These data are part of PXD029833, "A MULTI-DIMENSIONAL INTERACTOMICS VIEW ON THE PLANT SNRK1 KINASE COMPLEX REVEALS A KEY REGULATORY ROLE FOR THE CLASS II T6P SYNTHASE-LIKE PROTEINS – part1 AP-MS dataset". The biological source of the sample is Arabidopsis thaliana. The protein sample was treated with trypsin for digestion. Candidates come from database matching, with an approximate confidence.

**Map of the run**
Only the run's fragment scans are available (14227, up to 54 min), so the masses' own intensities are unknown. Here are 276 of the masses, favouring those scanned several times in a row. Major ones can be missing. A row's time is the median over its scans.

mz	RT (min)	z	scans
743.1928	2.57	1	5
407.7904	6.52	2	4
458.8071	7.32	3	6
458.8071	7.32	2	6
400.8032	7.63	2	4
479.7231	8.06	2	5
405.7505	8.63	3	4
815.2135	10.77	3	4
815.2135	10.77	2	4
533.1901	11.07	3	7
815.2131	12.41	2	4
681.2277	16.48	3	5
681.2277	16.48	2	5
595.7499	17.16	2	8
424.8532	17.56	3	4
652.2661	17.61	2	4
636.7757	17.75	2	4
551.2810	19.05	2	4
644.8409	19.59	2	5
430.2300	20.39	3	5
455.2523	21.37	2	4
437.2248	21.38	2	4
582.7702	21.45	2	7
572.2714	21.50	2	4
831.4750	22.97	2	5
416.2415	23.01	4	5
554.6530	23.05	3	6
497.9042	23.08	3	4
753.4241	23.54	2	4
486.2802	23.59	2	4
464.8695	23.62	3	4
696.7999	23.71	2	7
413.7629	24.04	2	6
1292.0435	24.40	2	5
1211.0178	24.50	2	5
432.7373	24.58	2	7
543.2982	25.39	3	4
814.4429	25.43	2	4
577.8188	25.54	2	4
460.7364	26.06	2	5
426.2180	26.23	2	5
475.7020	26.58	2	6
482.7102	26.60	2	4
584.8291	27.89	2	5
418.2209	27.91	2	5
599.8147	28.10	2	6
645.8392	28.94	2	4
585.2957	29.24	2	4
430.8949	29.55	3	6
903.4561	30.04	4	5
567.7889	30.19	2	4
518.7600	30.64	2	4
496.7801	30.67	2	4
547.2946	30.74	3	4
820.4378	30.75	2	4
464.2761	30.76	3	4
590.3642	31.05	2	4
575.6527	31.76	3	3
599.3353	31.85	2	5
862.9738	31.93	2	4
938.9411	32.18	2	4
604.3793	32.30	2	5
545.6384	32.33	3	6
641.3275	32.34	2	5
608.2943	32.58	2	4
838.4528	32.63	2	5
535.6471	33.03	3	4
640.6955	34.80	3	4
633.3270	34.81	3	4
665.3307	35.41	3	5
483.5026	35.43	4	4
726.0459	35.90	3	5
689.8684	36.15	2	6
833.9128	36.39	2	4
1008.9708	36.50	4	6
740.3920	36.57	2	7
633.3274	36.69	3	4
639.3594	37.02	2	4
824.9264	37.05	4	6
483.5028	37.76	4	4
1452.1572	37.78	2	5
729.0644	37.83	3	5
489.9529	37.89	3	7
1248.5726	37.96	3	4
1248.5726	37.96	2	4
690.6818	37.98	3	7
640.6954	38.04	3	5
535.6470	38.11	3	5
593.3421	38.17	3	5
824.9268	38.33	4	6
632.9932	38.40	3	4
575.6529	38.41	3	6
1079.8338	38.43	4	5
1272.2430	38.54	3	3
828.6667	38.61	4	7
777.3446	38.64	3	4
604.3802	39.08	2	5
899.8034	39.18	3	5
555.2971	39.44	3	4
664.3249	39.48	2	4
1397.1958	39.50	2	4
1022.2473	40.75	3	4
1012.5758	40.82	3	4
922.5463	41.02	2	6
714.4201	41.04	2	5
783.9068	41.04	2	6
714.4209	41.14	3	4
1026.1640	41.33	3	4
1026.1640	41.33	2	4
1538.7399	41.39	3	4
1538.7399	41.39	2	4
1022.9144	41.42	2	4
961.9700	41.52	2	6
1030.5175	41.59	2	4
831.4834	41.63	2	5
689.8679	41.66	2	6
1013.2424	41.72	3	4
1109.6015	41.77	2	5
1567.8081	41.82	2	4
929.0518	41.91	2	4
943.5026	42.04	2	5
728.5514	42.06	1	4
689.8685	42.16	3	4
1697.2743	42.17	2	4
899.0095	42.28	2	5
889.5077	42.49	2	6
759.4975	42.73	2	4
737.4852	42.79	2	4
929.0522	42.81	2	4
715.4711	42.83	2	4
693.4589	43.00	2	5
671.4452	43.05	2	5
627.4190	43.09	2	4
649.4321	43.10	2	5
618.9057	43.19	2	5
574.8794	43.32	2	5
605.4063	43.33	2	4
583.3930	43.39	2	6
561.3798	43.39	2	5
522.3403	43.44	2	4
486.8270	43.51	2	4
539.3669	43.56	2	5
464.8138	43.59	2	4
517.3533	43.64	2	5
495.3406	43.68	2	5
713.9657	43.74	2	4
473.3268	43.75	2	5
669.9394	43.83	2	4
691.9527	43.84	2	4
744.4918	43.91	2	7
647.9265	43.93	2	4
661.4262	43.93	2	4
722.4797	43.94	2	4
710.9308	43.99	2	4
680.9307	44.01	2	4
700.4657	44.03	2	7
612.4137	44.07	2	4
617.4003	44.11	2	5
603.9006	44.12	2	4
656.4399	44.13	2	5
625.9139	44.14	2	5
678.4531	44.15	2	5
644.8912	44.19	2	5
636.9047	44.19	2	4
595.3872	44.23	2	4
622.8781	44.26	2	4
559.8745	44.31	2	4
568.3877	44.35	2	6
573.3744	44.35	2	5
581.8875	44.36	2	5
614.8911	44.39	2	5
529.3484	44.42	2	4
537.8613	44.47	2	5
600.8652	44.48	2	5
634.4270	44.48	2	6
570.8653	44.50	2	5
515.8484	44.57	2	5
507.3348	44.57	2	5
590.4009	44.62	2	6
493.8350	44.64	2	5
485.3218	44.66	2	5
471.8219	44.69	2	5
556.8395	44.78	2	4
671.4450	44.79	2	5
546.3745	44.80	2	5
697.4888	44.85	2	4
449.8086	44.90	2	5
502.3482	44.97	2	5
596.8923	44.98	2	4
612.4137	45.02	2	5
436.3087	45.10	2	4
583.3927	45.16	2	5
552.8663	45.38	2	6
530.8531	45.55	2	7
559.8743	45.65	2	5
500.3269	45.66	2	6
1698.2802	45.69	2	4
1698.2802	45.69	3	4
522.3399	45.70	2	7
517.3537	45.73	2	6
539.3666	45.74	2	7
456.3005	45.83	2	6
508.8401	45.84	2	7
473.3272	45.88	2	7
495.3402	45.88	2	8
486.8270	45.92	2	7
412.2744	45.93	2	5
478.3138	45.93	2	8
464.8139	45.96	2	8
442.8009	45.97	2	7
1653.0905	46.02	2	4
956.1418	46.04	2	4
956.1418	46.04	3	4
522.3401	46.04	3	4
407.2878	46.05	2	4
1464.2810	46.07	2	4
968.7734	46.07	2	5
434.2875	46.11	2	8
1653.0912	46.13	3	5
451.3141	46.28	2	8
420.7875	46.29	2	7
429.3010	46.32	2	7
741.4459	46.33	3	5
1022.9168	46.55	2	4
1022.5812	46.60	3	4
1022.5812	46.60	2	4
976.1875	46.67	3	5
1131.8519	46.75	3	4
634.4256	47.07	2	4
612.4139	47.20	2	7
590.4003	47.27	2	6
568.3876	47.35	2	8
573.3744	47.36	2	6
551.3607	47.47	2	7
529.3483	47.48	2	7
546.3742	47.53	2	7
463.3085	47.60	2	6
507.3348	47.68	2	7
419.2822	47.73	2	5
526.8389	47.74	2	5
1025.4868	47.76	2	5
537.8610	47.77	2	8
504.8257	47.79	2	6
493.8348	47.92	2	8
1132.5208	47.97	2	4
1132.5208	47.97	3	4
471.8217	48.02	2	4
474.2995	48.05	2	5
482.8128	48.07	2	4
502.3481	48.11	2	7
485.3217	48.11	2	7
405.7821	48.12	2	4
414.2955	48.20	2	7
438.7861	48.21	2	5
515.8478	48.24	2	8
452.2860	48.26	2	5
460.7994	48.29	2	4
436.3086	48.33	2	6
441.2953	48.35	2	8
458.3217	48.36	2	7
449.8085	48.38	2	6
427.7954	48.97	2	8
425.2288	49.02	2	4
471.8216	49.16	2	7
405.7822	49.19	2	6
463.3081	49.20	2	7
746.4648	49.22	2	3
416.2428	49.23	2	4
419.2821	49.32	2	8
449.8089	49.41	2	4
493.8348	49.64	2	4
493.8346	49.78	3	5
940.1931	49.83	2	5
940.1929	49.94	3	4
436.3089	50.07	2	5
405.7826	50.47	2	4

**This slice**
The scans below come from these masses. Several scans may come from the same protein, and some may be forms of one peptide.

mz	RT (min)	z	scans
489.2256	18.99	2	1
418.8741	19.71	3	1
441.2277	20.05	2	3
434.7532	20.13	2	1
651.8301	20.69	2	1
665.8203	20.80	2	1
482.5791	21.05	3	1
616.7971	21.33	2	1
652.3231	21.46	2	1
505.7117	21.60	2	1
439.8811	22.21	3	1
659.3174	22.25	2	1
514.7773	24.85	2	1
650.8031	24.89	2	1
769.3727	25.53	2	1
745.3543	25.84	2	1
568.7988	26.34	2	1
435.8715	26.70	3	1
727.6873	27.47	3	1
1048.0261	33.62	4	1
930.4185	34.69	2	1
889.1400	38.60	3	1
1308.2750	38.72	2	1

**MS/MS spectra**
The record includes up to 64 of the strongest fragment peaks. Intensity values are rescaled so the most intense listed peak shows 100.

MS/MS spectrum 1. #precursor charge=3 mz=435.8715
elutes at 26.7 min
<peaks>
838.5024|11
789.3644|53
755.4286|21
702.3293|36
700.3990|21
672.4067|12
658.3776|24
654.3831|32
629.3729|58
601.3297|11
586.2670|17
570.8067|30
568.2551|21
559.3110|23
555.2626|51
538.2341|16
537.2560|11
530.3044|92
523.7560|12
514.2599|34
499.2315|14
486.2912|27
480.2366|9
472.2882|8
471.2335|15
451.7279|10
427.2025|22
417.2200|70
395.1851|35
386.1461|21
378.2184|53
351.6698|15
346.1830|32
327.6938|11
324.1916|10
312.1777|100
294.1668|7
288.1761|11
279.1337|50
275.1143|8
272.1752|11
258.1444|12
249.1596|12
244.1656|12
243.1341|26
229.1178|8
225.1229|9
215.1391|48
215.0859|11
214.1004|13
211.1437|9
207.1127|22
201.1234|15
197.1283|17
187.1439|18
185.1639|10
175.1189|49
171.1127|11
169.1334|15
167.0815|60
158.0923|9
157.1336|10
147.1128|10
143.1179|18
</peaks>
Ion assignments: 175.1189 is y1 +R, 312.1777 is y2 +H, 427.2025 is y3 +D, 555.2626 is y4 +Q, 702.3293 is y5 +F, 351.6698 is y5^2, 789.3644 is y6 +S, 395.1851 is y6^2, 451.7279 is y7^2 +L, 480.2366 is y8^2 +G, 523.7560 is y9^2 +S, 158.0923 is y1-NH3, 294.1668 is y2-H2O, 537.2560 is y4-H2O, 538.2341 is y4-NH3, 471.2335 is y8-H2O^2, 386.1461 is b4-H2O, 499.2315 is b5-H2O, 586.2670 is b6-H2O, 258.1444 is int(SGL)
Sequence: QMSGLSFQDHR, probability 99%

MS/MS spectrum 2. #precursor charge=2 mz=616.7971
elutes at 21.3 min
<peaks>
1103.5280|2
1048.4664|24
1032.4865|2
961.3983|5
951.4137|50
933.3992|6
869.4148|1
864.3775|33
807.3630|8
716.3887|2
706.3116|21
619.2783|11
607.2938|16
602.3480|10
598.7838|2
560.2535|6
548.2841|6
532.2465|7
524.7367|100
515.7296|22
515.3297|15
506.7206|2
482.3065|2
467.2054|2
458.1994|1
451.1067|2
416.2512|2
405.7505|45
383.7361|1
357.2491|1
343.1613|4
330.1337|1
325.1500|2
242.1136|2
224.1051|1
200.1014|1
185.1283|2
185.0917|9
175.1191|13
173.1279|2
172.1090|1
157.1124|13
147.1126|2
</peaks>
Ion assignments: 175.1191 is y1 +R, 532.2465 is y5, 619.2783 is y6 +S, 706.3116 is y7 +S, 807.3630 is y8 +T, 864.3775 is y9 +G, 951.4137 is y10 +S, 1048.4664 is y11 +P, 524.7367 is y11^2, 560.2535 is y12^2 +A, 185.1283 is b2 +LA, 458.1994 is y4-NH3, 933.3992 is y10-H2O, 467.2054 is y10-H2O^2, 515.7296 is y11-H2O^2, 185.0917 is int(PS), 224.1051 is int(PSG-H2O), 242.1136 is int(PSG), 343.1613 is int(PSGT)
Sequence: LAPSGTSSGANDR, probability 99%

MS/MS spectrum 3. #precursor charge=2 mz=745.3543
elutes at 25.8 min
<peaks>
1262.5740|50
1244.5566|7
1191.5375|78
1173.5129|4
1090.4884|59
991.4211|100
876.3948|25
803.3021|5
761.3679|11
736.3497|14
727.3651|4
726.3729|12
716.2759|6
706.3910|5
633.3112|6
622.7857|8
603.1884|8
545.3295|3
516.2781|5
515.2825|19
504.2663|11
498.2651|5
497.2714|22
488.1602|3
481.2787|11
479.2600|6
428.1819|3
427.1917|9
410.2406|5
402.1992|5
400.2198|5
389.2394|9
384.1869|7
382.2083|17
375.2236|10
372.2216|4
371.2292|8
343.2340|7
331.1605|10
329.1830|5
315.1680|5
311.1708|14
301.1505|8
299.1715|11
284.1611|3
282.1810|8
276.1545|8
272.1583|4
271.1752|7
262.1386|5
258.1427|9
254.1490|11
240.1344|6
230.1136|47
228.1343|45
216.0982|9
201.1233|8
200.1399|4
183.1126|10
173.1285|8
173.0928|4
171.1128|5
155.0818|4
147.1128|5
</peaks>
Ion assignments: 147.1128 is y1 +K, 276.1545 is y2 +E, 389.2394 is y3 +I, 504.2663 is y4 +D, 633.3112 is y5 +E, 761.3679 is y6 +Q, 876.3948 is y7 +D, 991.4211 is y8 +D, 1090.4884 is y9 +V, 1191.5375 is y10 +T, 1262.5740 is y11 +A, 228.1343 is b3 +AGV, 299.1715 is b4 +A, 400.2198 is b5 +T, 258.1427 is y2-H2O, 371.2292 is y3-H2O, 1244.5566 is y11-H2O, 622.7857 is y11-H2O^2, 382.2083 is b5-H2O, 481.2787 is b6-H2O, 200.1399 is a3, 271.1752 is a4, 372.2216 is a5, 736.3497 is p-H2O^2, 155.0818 is int(AT-H2O), 171.1128 is int(VA), 173.0928 is int(AT), 173.1285 is int(TV-CO), 183.1126 is int(TV-H2O), 201.1233 is int(TV), 254.1490 is int(VAT-H2O), 272.1583 is int(VAT), 329.1830 is int(GVAT), 488.1602 is int(DDQE)
Sequence: AGVATVDDQEDIEK, probability 99%

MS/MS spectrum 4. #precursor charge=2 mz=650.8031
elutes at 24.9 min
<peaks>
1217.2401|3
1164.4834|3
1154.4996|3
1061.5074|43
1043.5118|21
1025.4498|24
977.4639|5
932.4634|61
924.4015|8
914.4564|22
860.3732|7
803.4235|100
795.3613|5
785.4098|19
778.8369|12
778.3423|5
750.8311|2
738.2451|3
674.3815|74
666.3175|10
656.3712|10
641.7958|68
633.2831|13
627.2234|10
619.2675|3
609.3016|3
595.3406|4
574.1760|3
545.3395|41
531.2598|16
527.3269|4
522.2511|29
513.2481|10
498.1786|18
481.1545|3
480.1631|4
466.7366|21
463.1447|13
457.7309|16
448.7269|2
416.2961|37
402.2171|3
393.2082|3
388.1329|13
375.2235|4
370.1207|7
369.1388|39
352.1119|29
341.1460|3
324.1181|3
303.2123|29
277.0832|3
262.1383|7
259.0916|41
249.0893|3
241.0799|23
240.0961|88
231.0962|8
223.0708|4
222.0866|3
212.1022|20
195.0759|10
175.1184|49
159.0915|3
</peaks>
Ion assignments: 175.1184 is y1 +R, 303.2123 is y2 +K, 416.2961 is y3 +L, 545.3395 is y4 +E, 674.3815 is y5 +E, 803.4235 is y6 +E, 402.2171 is y6^2, 932.4634 is y7 +E, 466.7366 is y7^2, 1061.5074 is y8 +E, 531.2598 is y8^2, 240.0961 is b2 +[Gln->pyro-Glu]-QQ, 369.1388 is b3 +E, 498.1786 is b4 +E, 627.2234 is b5 +E, 527.3269 is y4-H2O, 656.3712 is y5-H2O, 785.4098 is y6-H2O, 393.2082 is y6-H2O^2, 914.4564 is y7-H2O, 457.7309 is y7-H2O^2, 522.2511 is y8-H2O^2, 222.0866 is b2-H2O, 223.0708 is b2-NH3, 352.1119 is b3-NH3, 481.1545 is b4-NH3, 212.1022 is a2, 341.1460 is a3, 641.7958 is p-H2O^2, 231.0962 is int(EE-CO), 241.0799 is int(EE-H2O), 259.0916 is int(EE), 370.1207 is int(EEE-H2O), 388.1329 is int(EEE)
Sequence: [Gln->pyro-Glu]-QQEEEEELKR, probability 99%

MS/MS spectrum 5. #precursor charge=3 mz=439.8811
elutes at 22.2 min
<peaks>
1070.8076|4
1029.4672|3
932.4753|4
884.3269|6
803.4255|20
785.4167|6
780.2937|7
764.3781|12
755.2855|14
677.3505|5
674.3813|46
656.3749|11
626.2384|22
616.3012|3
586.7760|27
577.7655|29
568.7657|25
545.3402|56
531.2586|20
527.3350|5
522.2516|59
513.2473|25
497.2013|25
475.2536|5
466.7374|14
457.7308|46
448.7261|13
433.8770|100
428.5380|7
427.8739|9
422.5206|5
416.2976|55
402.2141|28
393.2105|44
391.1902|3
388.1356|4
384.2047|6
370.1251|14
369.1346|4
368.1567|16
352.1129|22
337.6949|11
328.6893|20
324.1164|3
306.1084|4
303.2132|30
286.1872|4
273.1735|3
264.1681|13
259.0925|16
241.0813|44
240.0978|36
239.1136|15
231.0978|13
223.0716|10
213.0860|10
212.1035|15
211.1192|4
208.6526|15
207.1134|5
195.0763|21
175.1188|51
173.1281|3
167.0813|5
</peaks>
Against scan 4, this peptide measures about 17.03 Da heavier. Shared peaks include that scan's y3, y4, y5, y6, y6^2, y7, y7^2 and y8^2.
Ion assignments: 175.1188 is y1 +R, 303.2132 is y2 +K, 416.2976 is y3 +L, 208.6526 is y3^2, 545.3402 is y4 +E, 273.1735 is y4^2, 674.3813 is y5 +E, 337.6949 is y5^2, 803.4255 is y6 +E, 402.2141 is y6^2, 932.4753 is y7 +E, 466.7374 is y7^2, 531.2586 is y8^2 +E, 286.1872 is y2-NH3, 527.3350 is y4-H2O, 264.1681 is y4-H2O^2, 656.3749 is y5-H2O, 328.6893 is y5-H2O^2, 785.4167 is y6-H2O, 393.2105 is y6-H2O^2, 457.7308 is y7-H2O^2, 522.2516 is y8-H2O^2, 586.7760 is y9-NH3^2, 239.1136 is b2-H2O, 240.0978 is b2-NH3, 368.1567 is b3-H2O, 497.2013 is b4-H2O, 626.2384 is b5-H2O, 755.2855 is b6-H2O, 884.3269 is b7-H2O, 433.8770 is p-H2O^3, 231.0978 is int(EE-CO), 241.0813 is int(EE-H2O), 259.0925 is int(EE), 370.1251 is int(EEE-H2O), 388.1356 is int(EEE)
Sequence: QQEEEEELKR, probability 99%

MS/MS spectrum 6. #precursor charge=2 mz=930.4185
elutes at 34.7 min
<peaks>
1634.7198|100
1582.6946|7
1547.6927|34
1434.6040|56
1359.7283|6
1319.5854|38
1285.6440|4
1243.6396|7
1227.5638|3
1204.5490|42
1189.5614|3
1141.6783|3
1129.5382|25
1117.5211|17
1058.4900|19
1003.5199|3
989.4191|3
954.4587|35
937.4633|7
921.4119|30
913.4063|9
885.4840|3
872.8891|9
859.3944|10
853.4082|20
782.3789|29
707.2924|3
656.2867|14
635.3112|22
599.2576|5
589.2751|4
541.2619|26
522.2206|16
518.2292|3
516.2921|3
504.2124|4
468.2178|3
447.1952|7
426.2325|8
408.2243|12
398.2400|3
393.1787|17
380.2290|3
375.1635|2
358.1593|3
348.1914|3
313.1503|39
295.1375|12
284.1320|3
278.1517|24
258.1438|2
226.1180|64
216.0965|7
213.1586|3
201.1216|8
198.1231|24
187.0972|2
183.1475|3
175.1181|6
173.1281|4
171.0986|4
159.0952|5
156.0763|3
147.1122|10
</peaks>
Ion assignments: 147.1122 is y1 +K, 278.1517 is y2 +M, 393.1787 is y3 +D, 522.2206 is y4 +E, 635.3112 is y5 +L, 782.3789 is y6 +F, 853.4082 is y7 +A, 954.4587 is y8 +T, 1117.5211 is y9 +Y, 1204.5490 is y10 +S, 1319.5854 is y11 +D, 1434.6040 is y12 +D, 1547.6927 is y13 +I, 1634.7198 is y14 +S, 226.1180 is b2 +PQ, 313.1503 is b3 +S, 426.2325 is b4 +I, 541.2619 is b5 +D, 656.2867 is b6 +D, 1582.6946 is b14, 375.1635 is y3-H2O, 504.2124 is y4-H2O, 872.8891 is y15-H2O^2, 295.1375 is b3-H2O, 408.2243 is b4-H2O, 989.4191 is b9-H2O, 198.1231 is a2, 398.2400 is a4, 921.4119 is p-H2O^2, 173.1281 is int(SI-CO), 201.1216 is int(SI), 216.0965 is int(QS), 358.1593 is int(LED)
Sequence: PQSIDDSYTAFLEDMK, probability 99%

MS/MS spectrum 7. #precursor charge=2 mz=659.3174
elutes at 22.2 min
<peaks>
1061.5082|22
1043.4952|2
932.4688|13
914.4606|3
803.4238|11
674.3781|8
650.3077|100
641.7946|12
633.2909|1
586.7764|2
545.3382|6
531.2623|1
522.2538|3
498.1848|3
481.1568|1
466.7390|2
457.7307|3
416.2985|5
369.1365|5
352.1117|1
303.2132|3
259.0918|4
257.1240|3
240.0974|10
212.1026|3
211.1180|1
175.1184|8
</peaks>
Same neutral mass as scan 5, at another charge and at about the same time. The peaks in common include that scan's y2, y3, y4, y5, y6, y7, y7^2 and y8^2.
Ion assignments: 175.1184 is y1 +R, 303.2132 is y2 +K, 416.2985 is y3 +L, 545.3382 is y4 +E, 674.3781 is y5 +E, 803.4238 is y6 +E, 932.4688 is y7 +E, 466.7390 is y7^2, 1061.5082 is y8 +E, 531.2623 is y8^2, 257.1240 is b2 +QQ, 914.4606 is y7-H2O, 457.7307 is y7-H2O^2, 1043.4952 is y8-H2O, 522.2538 is y8-H2O^2, 586.7764 is y9-NH3^2, 240.0974 is b2-NH3, 369.1365 is b3-NH3, 498.1848 is b4-NH3, 650.3077 is p-H2O^2, 259.0918 is int(EE)
Sequence: QQEEEEELKR, probability 99%

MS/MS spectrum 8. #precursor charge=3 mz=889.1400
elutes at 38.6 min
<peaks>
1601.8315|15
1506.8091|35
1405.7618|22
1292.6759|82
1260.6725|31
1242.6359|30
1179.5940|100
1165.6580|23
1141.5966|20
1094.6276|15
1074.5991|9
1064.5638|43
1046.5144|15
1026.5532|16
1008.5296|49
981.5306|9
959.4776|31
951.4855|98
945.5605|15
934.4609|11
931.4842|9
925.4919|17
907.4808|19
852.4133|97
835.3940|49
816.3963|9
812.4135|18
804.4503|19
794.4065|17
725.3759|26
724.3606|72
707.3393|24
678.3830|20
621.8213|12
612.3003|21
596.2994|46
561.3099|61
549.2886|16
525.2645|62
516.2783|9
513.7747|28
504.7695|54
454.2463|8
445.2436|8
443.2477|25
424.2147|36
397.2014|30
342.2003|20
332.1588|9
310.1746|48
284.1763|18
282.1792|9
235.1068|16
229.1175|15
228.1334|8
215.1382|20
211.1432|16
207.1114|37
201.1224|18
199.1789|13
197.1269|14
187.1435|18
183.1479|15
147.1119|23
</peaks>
Ion assignments: 147.1119 is y1 +K, 310.1746 is y2 +Y, 424.2147 is y3 +N, 525.2645 is y4 +T, 596.2994 is y5 +A, 724.3606 is y6 +Q, 852.4133 is y7 +Q, 951.4855 is y8 +V, 1064.5638 is y9 +L, 1179.5940 is y10 +D, 1292.6759 is y11 +L, 1405.7618 is y12 +I, 1506.8091 is y13 +T, 235.1068 is b2 +AY, 332.1588 is b3 +P, 445.2436 is b4 +L, 516.2783 is b5 +A, 959.4776 is b9, 1046.5144 is b10 +S, 1601.8315 is b15, 707.3393 is y6-NH3, 835.3940 is y7-NH3, 934.4609 is y8-NH3, 1242.6359 is b12-H2O, 207.1114 is a2, 931.4842 is a9, 183.1479 is int(PL-CO), 187.1435 is int(IT-CO), 197.1269 is int(IT-H2O), 201.1224 is int(LS), 211.1432 is int(PL), 215.1382 is int(IT), 228.1334 is int(VQ), 229.1175 is int(LD), 282.1792 is int(PLA), 342.2003 is int(ILD), 443.2477 is int(TILD)
Sequence: AYPLADSQLSITILDLVQQATNYK, probability 99%

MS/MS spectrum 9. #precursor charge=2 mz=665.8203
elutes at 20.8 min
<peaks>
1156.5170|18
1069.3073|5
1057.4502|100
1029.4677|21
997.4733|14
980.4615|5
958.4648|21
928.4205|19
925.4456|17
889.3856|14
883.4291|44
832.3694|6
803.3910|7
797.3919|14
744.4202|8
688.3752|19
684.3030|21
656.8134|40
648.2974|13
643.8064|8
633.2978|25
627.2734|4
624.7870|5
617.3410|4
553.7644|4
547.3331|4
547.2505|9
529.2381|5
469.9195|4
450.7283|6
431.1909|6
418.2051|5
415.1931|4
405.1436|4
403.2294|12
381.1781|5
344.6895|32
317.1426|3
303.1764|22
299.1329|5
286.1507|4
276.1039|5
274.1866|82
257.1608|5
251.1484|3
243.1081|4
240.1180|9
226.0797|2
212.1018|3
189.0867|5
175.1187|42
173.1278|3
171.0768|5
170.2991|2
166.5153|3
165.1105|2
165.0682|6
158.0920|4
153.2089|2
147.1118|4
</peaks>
Ion assignments: 175.1187 is y1 +R, 274.1866 is y2 +V, 403.2294 is y3 +E, 688.3752 is y5 +RE, 344.6895 is y5^2, 803.3910 is y6 +D, 450.7283 is y7^2 +P, 189.0867 is b2 +ST, 317.1426 is b3 +Q, 431.1909 is b4 +N, 928.4205 is b8, 1057.4502 is b9 +E, 529.2381 is b9^2, 1156.5170 is b10 +V, 158.0920 is y1-NH3, 257.1608 is y2-NH3, 883.4291 is y7-NH3, 997.4733 is y8-NH3, 171.0768 is b2-H2O, 299.1329 is b3-H2O, 656.8134 is p-H2O^2, 212.1018 is int(NP), 243.1081 is int(QN), 286.1507 is int(RE), 415.1931 is int(REE), 627.2734 is int(PDREE)
Sequence: STQNPDREEVR, probability 99%

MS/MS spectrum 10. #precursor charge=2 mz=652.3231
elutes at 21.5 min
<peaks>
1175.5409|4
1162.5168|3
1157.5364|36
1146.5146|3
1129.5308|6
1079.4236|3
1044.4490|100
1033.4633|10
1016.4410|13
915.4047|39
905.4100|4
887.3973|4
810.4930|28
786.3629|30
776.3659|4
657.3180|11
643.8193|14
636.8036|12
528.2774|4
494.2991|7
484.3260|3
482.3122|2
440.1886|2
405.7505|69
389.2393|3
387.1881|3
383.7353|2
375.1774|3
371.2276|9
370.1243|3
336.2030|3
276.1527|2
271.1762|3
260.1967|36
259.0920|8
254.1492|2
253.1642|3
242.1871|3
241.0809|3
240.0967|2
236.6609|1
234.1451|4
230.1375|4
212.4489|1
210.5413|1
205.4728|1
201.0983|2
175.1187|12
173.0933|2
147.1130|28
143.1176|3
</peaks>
Ion assignments: 147.1130 is y1 +K, 260.1967 is y2 +L, 389.2393 is y3 +E, 776.3659 is y6 +EEE, 905.4100 is y7 +E, 1033.4633 is y8 +Q, 271.1762 is b2 +K[Methyl]Q, 528.2774 is b4 +QE, 657.3180 is b5 +E, 786.3629 is b6 +E, 915.4047 is b7 +E, 1044.4490 is b8 +E, 1157.5364 is b9 +L, 242.1871 is y2-H2O, 371.2276 is y3-H2O, 887.3973 is y7-H2O, 1016.4410 is y8-NH3, 253.1642 is b2-H2O, 254.1492 is b2-NH3, 1129.5308 is a9, 241.0809 is int(EE-H2O), 259.0920 is int(EE)
Sequence: K[Methyl]QQEEEEELK, probability 85%

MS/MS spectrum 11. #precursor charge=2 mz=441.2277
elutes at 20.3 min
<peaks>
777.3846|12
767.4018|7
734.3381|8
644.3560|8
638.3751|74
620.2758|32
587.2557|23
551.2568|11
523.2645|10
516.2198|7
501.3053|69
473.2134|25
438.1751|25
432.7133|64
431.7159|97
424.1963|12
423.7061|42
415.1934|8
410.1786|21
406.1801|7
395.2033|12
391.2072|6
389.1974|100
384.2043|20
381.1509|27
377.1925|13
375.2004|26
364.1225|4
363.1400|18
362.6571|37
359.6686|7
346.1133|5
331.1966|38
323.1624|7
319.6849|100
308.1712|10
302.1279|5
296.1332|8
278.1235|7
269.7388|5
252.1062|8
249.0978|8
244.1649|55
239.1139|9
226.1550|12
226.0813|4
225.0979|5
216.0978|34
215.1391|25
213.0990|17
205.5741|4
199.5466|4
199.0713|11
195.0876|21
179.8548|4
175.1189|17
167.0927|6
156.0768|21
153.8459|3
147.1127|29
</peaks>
Ion assignments: 147.1127 is y1 +K, 244.1649 is y2 +P, 331.1966 is y3 +S, 501.3053 is y5 +GI, 319.6849 is y6^2 +H, 767.4018 is y7 +E, 384.2043 is y7^2, 381.1509 is b3 +NEH, 438.1751 is b4 +G, 551.2568 is b5 +I, 226.1550 is y2-H2O, 375.2004 is y7-H2O^2, 226.0813 is b2-H2O, 363.1400 is b3-H2O, 364.1225 is b3-NH3, 620.2758 is b6-H2O, 216.0978 is a2, 410.1786 is a4, 523.2645 is a5, 432.7133 is p-NH3^2, 167.0927 is int(HG-CO), 195.0876 is int(HG), 308.1712 is int(HGI), 395.2033 is int(HGIS)
Sequence: NEHGISPK, probability 99%

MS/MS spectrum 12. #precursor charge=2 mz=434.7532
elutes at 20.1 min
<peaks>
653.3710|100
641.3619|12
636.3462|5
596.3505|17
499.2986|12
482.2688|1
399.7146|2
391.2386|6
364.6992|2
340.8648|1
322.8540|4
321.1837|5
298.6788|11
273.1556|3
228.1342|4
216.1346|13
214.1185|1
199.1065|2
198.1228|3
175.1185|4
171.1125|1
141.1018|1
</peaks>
Ion assignments: 175.1185 is y1 +R, 499.2986 is y4 +PVQ, 596.3505 is y5 +P, 298.6788 is y5^2, 653.3710 is y6 +G, 391.2386 is y7^2 +K, 216.1346 is b2 +SK, 273.1556 is b3 +G, 482.2688 is y4-NH3, 636.3462 is y6-NH3, 198.1228 is b2-H2O, 199.1065 is b2-NH3, 228.1342 is int(VQ)
Sequence: SKGPPVQR, probability 99%

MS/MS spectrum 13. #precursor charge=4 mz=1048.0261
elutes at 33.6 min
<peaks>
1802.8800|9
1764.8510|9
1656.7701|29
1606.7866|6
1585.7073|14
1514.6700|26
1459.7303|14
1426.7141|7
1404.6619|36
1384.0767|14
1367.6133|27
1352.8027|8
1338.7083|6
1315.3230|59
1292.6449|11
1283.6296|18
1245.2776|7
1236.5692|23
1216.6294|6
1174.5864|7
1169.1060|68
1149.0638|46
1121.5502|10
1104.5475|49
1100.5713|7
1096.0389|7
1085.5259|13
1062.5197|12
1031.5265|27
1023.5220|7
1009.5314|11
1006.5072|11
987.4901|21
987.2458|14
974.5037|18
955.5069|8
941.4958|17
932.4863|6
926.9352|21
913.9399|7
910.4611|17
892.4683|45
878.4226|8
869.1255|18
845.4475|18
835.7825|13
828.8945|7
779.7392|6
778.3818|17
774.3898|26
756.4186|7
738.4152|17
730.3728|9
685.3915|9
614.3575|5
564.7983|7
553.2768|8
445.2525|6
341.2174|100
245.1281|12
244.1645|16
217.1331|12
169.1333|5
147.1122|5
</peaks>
Ion assignments: 147.1122 is y1 +K, 244.1645 is y2 +P, 341.2174 is y3 +P, 614.3575 is y6 +SSV, 685.3915 is y7 +A, 756.4186 is y8 +A, 1006.5072 is y10 +SY, 1121.5502 is y11 +D, 1236.5692 is y12 +D, 1367.6133 is y13 +M, 1514.6700 is y14 +F, 1585.7073 is y15 +A, 1656.7701 is y16 +A, 828.8945 is y16^2, 878.4226 is y17^2 +V, 926.9352 is y18^2 +P, 1149.0638 is y22^2, 245.1281 is b2 +FP, 553.2768 is b5 +PPN, 778.3818 is b7 +PQ, 974.5037 is b9 +PV, 1031.5265 is b10 +G, 1459.7303 is b14, 1606.7866 is b15 +F, 1764.8510 is b17 +GT, 1100.5713 is b21^2, 1169.1060 is b22^2 +H, 779.7392 is b22^3, 892.4683 is b26^3, 941.4958 is b27^3 +F, 1023.5220 is b29^3 +MD, 1283.6296 is b37^3, 738.4152 is y8-H2O, 217.1331 is a2, 445.2525 is int(PPLH)
Sequence: FPPPNPQPVGPPYAFGTKPPLHPVAAFMDDSYAASSVPPK, probability 99%

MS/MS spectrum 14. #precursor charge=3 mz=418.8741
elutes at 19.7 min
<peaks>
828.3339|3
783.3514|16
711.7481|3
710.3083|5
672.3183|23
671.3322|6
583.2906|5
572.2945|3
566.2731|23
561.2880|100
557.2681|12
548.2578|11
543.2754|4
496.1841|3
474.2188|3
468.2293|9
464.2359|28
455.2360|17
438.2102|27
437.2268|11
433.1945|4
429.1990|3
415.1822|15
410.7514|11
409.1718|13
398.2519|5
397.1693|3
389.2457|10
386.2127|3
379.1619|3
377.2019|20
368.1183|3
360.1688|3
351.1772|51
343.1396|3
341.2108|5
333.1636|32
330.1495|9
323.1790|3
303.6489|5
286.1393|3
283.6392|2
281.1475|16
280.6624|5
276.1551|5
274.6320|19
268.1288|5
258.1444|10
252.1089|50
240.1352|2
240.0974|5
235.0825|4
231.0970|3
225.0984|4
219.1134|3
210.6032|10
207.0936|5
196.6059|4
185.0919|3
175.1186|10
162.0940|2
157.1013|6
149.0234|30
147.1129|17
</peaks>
Ion assignments: 147.1129 is y1 +K, 276.1551 is y2 +E, 377.2019 is y3 +T, 464.2359 is y4 +S, 561.2880 is y5 +P, 281.1475 is y5^2, 252.1089 is b2 +HN, 351.1772 is b3 +V, 438.2102 is b4 +S, 566.2731 is b5 +Q, 283.6392 is b5^2, 258.1444 is y2-H2O, 543.2754 is y5-H2O, 671.3322 is y6-H2O, 672.3183 is y6-NH3, 235.0825 is b2-NH3, 333.1636 is b3-H2O, 210.6032 is b4-H2O^2, 548.2578 is b5-H2O, 274.6320 is b5-H2O^2, 323.1790 is a3, 185.0919 is int(PS), 231.0970 is int(TE), 268.1288 is int(PST-H2O), 286.1393 is int(PST), 415.1822 is int(PSTE)
Sequence: HNVSQQPSTEK, probability 99%

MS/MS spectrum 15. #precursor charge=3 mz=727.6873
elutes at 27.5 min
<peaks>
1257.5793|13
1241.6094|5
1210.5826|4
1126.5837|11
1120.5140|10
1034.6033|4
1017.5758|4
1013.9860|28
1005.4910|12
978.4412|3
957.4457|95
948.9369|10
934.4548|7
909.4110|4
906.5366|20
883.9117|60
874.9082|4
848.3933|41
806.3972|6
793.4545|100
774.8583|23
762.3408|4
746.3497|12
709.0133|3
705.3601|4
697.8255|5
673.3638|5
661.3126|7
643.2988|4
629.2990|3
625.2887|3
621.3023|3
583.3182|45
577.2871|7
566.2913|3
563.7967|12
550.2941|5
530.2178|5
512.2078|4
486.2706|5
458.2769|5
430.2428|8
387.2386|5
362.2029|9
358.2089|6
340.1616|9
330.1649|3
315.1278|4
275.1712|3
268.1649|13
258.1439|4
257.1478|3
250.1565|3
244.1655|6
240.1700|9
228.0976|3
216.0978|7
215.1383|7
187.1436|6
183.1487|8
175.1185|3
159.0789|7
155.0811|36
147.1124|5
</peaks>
Ion assignments: 147.1124 is y1 +K, 275.1712 is y2 +Q, 362.2029 is y3 +S, 577.2871 is y5 +SQ, 806.3972 is y7 +TQ, 934.4548 is y9 +GA, 1005.4910 is y10 +A, 1120.5140 is y11 +D, 1257.5793 is y12 +H, 629.2990 is y12^2, 697.8255 is y13^2 +H, 746.3497 is y14^2 +P, 774.8583 is y15^2 +G, 848.3933 is y16^2 +F, 883.9117 is y17^2 +A, 957.4457 is y18^2 +F, 1013.9860 is y19^2 +I, 155.0811 is b2 +GP, 268.1649 is b3 +I, 486.2706 is b5 +FA, 258.1439 is y2-NH3, 874.9082 is y17-H2O^2, 948.9369 is y18-NH3^2, 250.1565 is b3-H2O, 240.1700 is a3, 458.2769 is a5, 216.0978 is int(QS), 315.1278 is int(DAGA), 358.2089 is int(PIF)
Sequence: GPIFAFGPHHDAGATQSQSQK, probability 99%

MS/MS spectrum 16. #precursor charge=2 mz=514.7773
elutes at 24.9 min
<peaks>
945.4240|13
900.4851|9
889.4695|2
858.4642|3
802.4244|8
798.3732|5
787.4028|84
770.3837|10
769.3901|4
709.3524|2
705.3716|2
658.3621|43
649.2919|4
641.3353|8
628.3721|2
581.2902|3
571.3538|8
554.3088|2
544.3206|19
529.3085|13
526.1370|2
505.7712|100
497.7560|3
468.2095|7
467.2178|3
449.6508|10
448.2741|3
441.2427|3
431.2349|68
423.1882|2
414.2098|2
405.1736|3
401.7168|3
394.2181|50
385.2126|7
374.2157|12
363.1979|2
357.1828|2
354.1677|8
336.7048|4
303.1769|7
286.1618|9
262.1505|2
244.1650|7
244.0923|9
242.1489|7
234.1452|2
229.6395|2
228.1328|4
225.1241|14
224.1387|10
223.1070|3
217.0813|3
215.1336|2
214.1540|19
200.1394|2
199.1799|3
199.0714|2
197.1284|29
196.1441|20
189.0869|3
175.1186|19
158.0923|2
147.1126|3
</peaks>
Ion assignments: 175.1186 is y1 +R, 303.1769 is y2 +Q, 374.2157 is y3 +A, 431.2349 is y4 +G, 544.3206 is y5 +L, 658.3621 is y6 +N, 787.4028 is y7 +E, 900.4851 is y8 +L, 242.1489 is b2 +QL, 158.0923 is y1-NH3, 357.1828 is y3-NH3, 414.2098 is y4-NH3, 641.3353 is y6-NH3, 769.3901 is y7-H2O, 770.3837 is y7-NH3, 224.1387 is b2-H2O, 225.1241 is b2-NH3, 354.1677 is b3-NH3, 468.2095 is b4-NH3, 581.2902 is b5-NH3, 709.3524 is b7-NH3, 214.1540 is a2, 505.7712 is p-H2O^2, 200.1394 is int(NL-CO), 228.1328 is int(NL), 244.0923 is int(EN)
Sequence: QLENLGAQR, probability 99%

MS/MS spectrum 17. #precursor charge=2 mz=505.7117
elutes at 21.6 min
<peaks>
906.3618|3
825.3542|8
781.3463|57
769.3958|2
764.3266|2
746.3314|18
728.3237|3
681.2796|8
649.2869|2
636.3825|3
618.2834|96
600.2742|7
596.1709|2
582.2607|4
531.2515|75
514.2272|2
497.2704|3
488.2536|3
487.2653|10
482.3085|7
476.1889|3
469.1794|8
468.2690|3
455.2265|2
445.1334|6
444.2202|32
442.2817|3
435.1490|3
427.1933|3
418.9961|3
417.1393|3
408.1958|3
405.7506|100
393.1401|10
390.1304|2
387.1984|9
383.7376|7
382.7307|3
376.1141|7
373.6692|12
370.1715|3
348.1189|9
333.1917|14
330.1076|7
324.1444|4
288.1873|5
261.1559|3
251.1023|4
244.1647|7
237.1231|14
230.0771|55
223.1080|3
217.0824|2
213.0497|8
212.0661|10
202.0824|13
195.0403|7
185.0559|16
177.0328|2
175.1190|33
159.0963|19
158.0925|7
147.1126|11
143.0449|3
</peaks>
Ion assignments: 175.1190 is y1 +R, 387.1984 is y3 +PD, 444.2202 is y4 +G, 531.2515 is y5 +S, 618.2834 is y6 +S, 781.3463 is y7 +Y, 230.0771 is b2 +DN, 393.1401 is b3 +Y, 158.0925 is y1-NH3, 370.1715 is y3-NH3, 427.1933 is y4-NH3, 514.2272 is y5-NH3, 600.2742 is y6-H2O, 764.3266 is y7-NH3, 212.0661 is b2-H2O, 213.0497 is b2-NH3, 376.1141 is b3-NH3, 202.0824 is a2, 223.1080 is int(YS-CO), 251.1023 is int(YS)
Sequence: DNYSSGPDR, probability 99%

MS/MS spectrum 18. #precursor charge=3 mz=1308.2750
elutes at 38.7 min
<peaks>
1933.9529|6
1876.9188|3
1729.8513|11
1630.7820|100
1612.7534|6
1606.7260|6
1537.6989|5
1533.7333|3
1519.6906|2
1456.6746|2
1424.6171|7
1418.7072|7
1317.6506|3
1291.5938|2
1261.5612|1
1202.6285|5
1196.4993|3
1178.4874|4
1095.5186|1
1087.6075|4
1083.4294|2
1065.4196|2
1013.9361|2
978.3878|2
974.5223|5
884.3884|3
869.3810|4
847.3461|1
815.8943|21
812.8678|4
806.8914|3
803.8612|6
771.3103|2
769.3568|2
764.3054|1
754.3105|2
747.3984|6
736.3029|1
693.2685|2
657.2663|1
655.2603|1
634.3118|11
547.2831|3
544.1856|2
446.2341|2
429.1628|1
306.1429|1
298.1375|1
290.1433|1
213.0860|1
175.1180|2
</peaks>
Ion assignments: 175.1180 is y1 +R, 290.1433 is y2 +D, 446.2341 is y4 +GV, 547.2831 is y5 +T, 634.3118 is y6 +S, 747.3984 is y7 +L, 693.2685 is b6, 764.3054 is b7 +A, 1083.4294 is b10 +TMS, 1196.4993 is b11 +I, 1424.6171 is b13 +LD, 1537.6989 is b14 +I, 847.3461 is b8-H2O, 978.3878 is b9-H2O, 1065.4196 is b10-H2O, 1178.4874 is b11-H2O, 1519.6906 is b14-H2O, 1606.7260 is b15-H2O, 306.1429 is int(TGF)
Sequence: YLGDQ[Deamidated]DATMSILDISMMTGFSPDVEDLKTLSTGVDR, probability 80%

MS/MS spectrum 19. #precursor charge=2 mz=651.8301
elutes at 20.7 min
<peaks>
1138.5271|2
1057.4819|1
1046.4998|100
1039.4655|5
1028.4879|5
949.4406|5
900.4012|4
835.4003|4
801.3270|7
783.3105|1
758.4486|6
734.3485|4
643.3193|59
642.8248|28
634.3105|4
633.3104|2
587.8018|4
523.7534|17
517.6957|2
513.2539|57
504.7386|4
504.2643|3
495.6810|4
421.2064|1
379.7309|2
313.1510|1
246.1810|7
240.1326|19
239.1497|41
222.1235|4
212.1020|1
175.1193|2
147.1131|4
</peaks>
Ion assignments: 147.1131 is y1 +K, 246.1810 is y2 +V, 504.2643 is y4 +EE, 633.3104 is y5 +E, 734.3485 is y6 +T, 835.4003 is y7 +T, 949.4406 is y8 +N, 1046.4998 is y9 +P, 523.7534 is y9^2, 587.8018 is y10^2 +K, 1057.4819 is b9, 1028.4879 is y9-H2O, 239.1497 is b2-H2O, 240.1326 is b2-NH3, 1039.4655 is b9-H2O, 1138.5271 is b10-H2O, 642.8248 is p-H2O^2, 643.3193 is p-NH3^2, 212.1020 is int(PN), 313.1510 is int(PNT)
Sequence: QKPNTTEEEVK, probability 99%

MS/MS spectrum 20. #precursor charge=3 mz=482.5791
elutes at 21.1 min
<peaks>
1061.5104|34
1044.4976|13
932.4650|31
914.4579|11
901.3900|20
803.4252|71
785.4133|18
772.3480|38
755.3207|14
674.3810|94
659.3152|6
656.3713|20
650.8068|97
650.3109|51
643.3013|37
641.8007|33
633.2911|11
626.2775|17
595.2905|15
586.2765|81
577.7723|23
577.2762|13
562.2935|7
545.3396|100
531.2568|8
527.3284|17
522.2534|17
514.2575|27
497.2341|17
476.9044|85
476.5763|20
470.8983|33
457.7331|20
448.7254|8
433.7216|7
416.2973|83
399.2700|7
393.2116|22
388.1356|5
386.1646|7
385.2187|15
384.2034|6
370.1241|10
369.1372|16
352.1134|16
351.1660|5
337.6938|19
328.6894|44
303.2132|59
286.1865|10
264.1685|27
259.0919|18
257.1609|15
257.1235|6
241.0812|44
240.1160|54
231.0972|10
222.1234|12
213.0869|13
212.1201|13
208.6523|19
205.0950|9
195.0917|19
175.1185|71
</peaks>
Relative to scan 5, this peptide measures about 128.09 Da heavier. Shared peaks include that scan's y3, y3^2, y4, y5, y5^2, y6, y7 and y8^2.
Ion assignments: 175.1185 is y1 +R, 303.2132 is y2 +K, 416.2973 is y3 +L, 208.6523 is y3^2, 545.3396 is y4 +E, 674.3810 is y5 +E, 337.6938 is y5^2, 803.4252 is y6 +E, 932.4650 is y7 +E, 1061.5104 is y8 +E, 531.2568 is y8^2, 595.2905 is y9^2 +Q, 659.3152 is y10^2 +Q, 257.1609 is b2 +KQ, 385.2187 is b3 +Q, 514.2575 is b4 +E, 643.3013 is b5 +E, 772.3480 is b6 +E, 901.3900 is b7 +E, 286.1865 is y2-NH3, 399.2700 is y3-NH3, 527.3284 is y4-H2O, 264.1685 is y4-H2O^2, 656.3713 is y5-H2O, 328.6894 is y5-H2O^2, 785.4133 is y6-H2O, 393.2116 is y6-H2O^2, 914.4579 is y7-H2O, 457.7331 is y7-H2O^2, 522.2534 is y8-H2O^2, 586.2765 is y9-H2O^2, 650.3109 is y10-H2O^2, 650.8068 is y10-NH3^2, 497.2341 is b4-NH3, 626.2775 is b5-NH3, 755.3207 is b6-NH3, 476.5763 is p-H2O^3, 476.9044 is p-NH3^3, 231.0972 is int(EE-CO), 241.0812 is int(EE-H2O), 257.1235 is int(QQ), 259.0919 is int(EE), 370.1241 is int(EEE-H2O), 386.1646 is int(QQE), 388.1356 is int(EEE)
Sequence: KQQEEEEELKR, probability 99%

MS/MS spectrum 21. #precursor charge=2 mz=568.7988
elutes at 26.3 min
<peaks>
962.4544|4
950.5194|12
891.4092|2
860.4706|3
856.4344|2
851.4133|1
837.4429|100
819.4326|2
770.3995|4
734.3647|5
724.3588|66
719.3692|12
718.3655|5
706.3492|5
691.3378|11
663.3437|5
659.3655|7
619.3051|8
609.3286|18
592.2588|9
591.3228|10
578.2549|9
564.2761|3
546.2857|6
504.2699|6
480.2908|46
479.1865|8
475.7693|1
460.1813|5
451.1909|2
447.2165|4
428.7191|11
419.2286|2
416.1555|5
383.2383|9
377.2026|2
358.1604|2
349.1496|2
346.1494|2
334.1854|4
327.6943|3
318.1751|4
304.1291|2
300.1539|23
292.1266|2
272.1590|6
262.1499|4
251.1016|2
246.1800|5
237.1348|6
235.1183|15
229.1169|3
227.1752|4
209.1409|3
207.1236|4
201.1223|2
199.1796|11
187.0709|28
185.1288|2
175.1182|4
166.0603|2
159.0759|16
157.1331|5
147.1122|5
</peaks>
Ion assignments: 147.1122 is y1 +K, 246.1800 is y2 +V, 383.2383 is y3 +H, 480.2908 is y4 +P, 609.3286 is y5 +E, 724.3588 is y6 +D, 837.4429 is y7 +L, 419.2286 is y7^2, 950.5194 is y8 +I, 475.7693 is y8^2, 187.0709 is b2 +DA, 300.1539 is b3 +I, 891.4092 is b8, 591.3228 is y5-H2O, 706.3492 is y6-H2O, 819.4326 is y7-H2O, 159.0759 is a2, 272.1590 is a3, 157.1331 is int(AI-CO), 185.1288 is int(AI), 199.1796 is int(IL-CO), 201.1223 is int(LD-CO), 207.1236 is int(PH-CO), 227.1752 is int(IL), 229.1169 is int(LD), 235.1183 is int(PH), 237.1348 is int(HV), 334.1854 is int(PHV), 358.1604 is int(LDE), 479.1865 is int(DEPH)
Sequence: DAILDEPHVK, probability 99%

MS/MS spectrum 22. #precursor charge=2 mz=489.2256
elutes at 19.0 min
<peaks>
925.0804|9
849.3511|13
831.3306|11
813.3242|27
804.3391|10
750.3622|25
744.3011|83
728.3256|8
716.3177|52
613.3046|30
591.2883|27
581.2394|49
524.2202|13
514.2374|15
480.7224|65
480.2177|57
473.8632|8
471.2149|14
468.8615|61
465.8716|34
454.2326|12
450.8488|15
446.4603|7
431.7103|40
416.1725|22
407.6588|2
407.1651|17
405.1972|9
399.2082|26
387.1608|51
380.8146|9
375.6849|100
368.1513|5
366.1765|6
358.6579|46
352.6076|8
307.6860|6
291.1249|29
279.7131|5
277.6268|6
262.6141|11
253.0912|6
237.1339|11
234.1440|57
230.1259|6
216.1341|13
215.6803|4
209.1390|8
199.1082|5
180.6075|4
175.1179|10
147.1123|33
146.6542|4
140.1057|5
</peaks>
Ion assignments: 147.1123 is y1 +K, 234.1440 is y2 +S, 454.2326 is y4 +GY, 591.2883 is y5 +H, 431.7103 is y7^2 +RD, 387.1608 is b3 +DRD, 524.2202 is b4 +H, 262.6141 is b4^2, 581.2394 is b5 +G, 291.1249 is b5^2, 744.3011 is b6 +Y, 831.3306 is b7 +S, 416.1725 is b7^2, 216.1341 is y2-H2O, 813.3242 is b7-H2O, 407.1651 is b7-H2O^2, 407.6588 is b7-NH3^2, 480.2177 is p-H2O^2, 253.0912 is int(DH), 480.7224 is p-H2O^2 M+1
Sequence: DRDHGYSK, probability 99%

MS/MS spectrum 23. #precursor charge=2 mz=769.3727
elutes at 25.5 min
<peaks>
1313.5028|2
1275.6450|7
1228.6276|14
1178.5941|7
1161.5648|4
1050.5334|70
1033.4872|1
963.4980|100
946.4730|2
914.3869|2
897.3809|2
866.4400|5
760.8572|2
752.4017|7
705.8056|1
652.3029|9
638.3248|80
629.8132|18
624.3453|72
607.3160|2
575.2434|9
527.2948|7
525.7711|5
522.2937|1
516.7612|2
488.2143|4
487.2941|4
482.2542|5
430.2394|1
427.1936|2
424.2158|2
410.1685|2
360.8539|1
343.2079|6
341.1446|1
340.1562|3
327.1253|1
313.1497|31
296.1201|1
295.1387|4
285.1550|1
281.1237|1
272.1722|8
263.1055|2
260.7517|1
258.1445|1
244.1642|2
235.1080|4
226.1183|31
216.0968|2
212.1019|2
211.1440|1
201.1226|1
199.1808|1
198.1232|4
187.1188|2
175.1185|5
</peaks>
Ion assignments: 175.1185 is y1 +R, 272.1722 is y2 +P, 343.2079 is y3 +A, 430.2394 is y4 +S, 527.2948 is y5 +P, 624.3453 is y6 +P, 752.4017 is y7 +Q, 866.4400 is y8 +N, 963.4980 is y9 +P, 482.2542 is y9^2, 1050.5334 is y10 +S, 525.7711 is y10^2, 1178.5941 is y11 +Q, 1275.6450 is y12 +P, 638.3248 is y12^2, 263.1055 is b2 +FD, 488.2143 is b4 +PQ, 575.2434 is b5 +S, 914.3869 is b8 +PNQ, 607.3160 is y6-NH3, 946.4730 is y9-NH3, 516.7612 is y10-H2O^2, 1161.5648 is y11-NH3, 629.8132 is y12-NH3^2, 897.3809 is b8-NH3, 235.1080 is a2, 760.8572 is p-NH3^2, 198.1232 is int(PQ-CO), 212.1019 is int(PN), 216.0968 is int(QS), 226.1183 is int(PQ), 295.1387 is int(PQS-H2O), 313.1497 is int(PQS), 341.1446 is int(DPQ), 427.1936 is int(QSPN), 652.3029 is int(PQSPNQ)
Sequence: FDPQSPNQPPSAPR, probability 99%

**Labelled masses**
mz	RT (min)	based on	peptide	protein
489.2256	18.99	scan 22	DRDHGYSK	Uncharacterized protein (A0A178V8C7)
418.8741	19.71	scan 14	HNVSQQPSTEK	Cyclin-like protein (F4I6U7)
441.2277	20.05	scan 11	NEHGISPK	PCMP-H66
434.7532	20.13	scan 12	SKGPPVQR	U1-type domain-containing protein (A0A384LKV1)
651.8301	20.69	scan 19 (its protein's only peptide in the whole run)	QKPNTTEEEVK	hypothetical protein (A0A7G2ECG8) (rests on one peptide)
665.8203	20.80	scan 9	STQNPDREEVR	PTAC5
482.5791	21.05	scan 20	KQQEEEEELKR	U1-type domain-containing protein (A0A384LKV1)
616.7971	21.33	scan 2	LAPSGTSSGANDR	TAF15B
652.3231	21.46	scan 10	K[Methyl]QQEEEEELK	U1-type domain-containing protein (A0A384LKV1)
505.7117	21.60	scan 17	DNYSSGPDR	TAF15B
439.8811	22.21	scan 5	QQEEEEELKR	U1-type domain-containing protein (A0A384LKV1)
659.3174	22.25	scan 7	QQEEEEELKR	U1-type domain-containing protein (A0A384LKV1)
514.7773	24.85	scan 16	QLENLGAQR	BRO1
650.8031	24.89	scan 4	[Gln->pyro-Glu]-QQEEEEELKR	U1-type domain-containing protein (A0A384LKV1)
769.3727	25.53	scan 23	FDPQSPNQPPSAPR	IF3-1
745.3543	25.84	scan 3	AGVATVDDQEDIEK	IF3-1
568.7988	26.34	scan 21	DAILDEPHVK	Cyclin-like protein (F4I6U7)
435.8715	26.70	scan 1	QMSGLSFQDHR	BRO1
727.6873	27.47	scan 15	GPIFAFGPHHDAGATQSQSQK	Uncharacterized protein (A0A178V8C7)
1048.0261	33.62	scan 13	FPPPNPQPVGPPYAFGTKPPLHPVAAFMDDSYAASSVPPK	Cyclin-like protein (F4I6U7)
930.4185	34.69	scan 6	PQSIDDSYTAFLEDMK	ELF5
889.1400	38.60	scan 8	AYPLADSQLSITILDLVQQATNYK	Ribosomal protein L7Ae/L30e/S12e/Gadd45 family protein (F4K455)
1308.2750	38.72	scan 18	YLGDQ[Deamidated]DATMSILDISMMTGFSPDVEDLKTLSTGVDR (uncertain)	C3 of Bos taurus, a contaminant, if the peptide is right

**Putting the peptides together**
- Scans 1 and 16: 2 peptides of Vacuolar-sorting protein BRO1 (BRO1, F4HXZ1). These scans cover residues 571-579 and 721-731 of its 846 residues.
- Scans 2 and 17: 2 peptides of Transcription initiation factor TFIID subunit 15b (TAF15B, Q94KD0). These scans cover residues 112-124 and 403-411 of its 422 residues.
- Scans 3 and 23: 2 peptides of Translation initiation factor IF3-1, mitochondrial (IF3-1, Q6NLP2). These scans cover residues 285-298 and 364-377 of its 520 residues.
- Scans 4, 5, 7, 10, 12 and 20: 4 peptides of U1-type domain-containing protein (At3g05760, A0A384LKV1). These scans cover residues 42-49 and 152-162 of its 202 residues.
- Scans 13, 14 and 21: 3 peptides of Cyclin-like protein (At1g70620, F4I6U7). These scans cover residues 347-386, 581-591 and 671-680 of its 957 residues.
- Scans 15 and 22: 2 peptides of Uncharacterized protein (AXX17_At3g44550, A0A178V8C7). These scans cover residues 299-306 and 1881-1901 of its 2221 residues.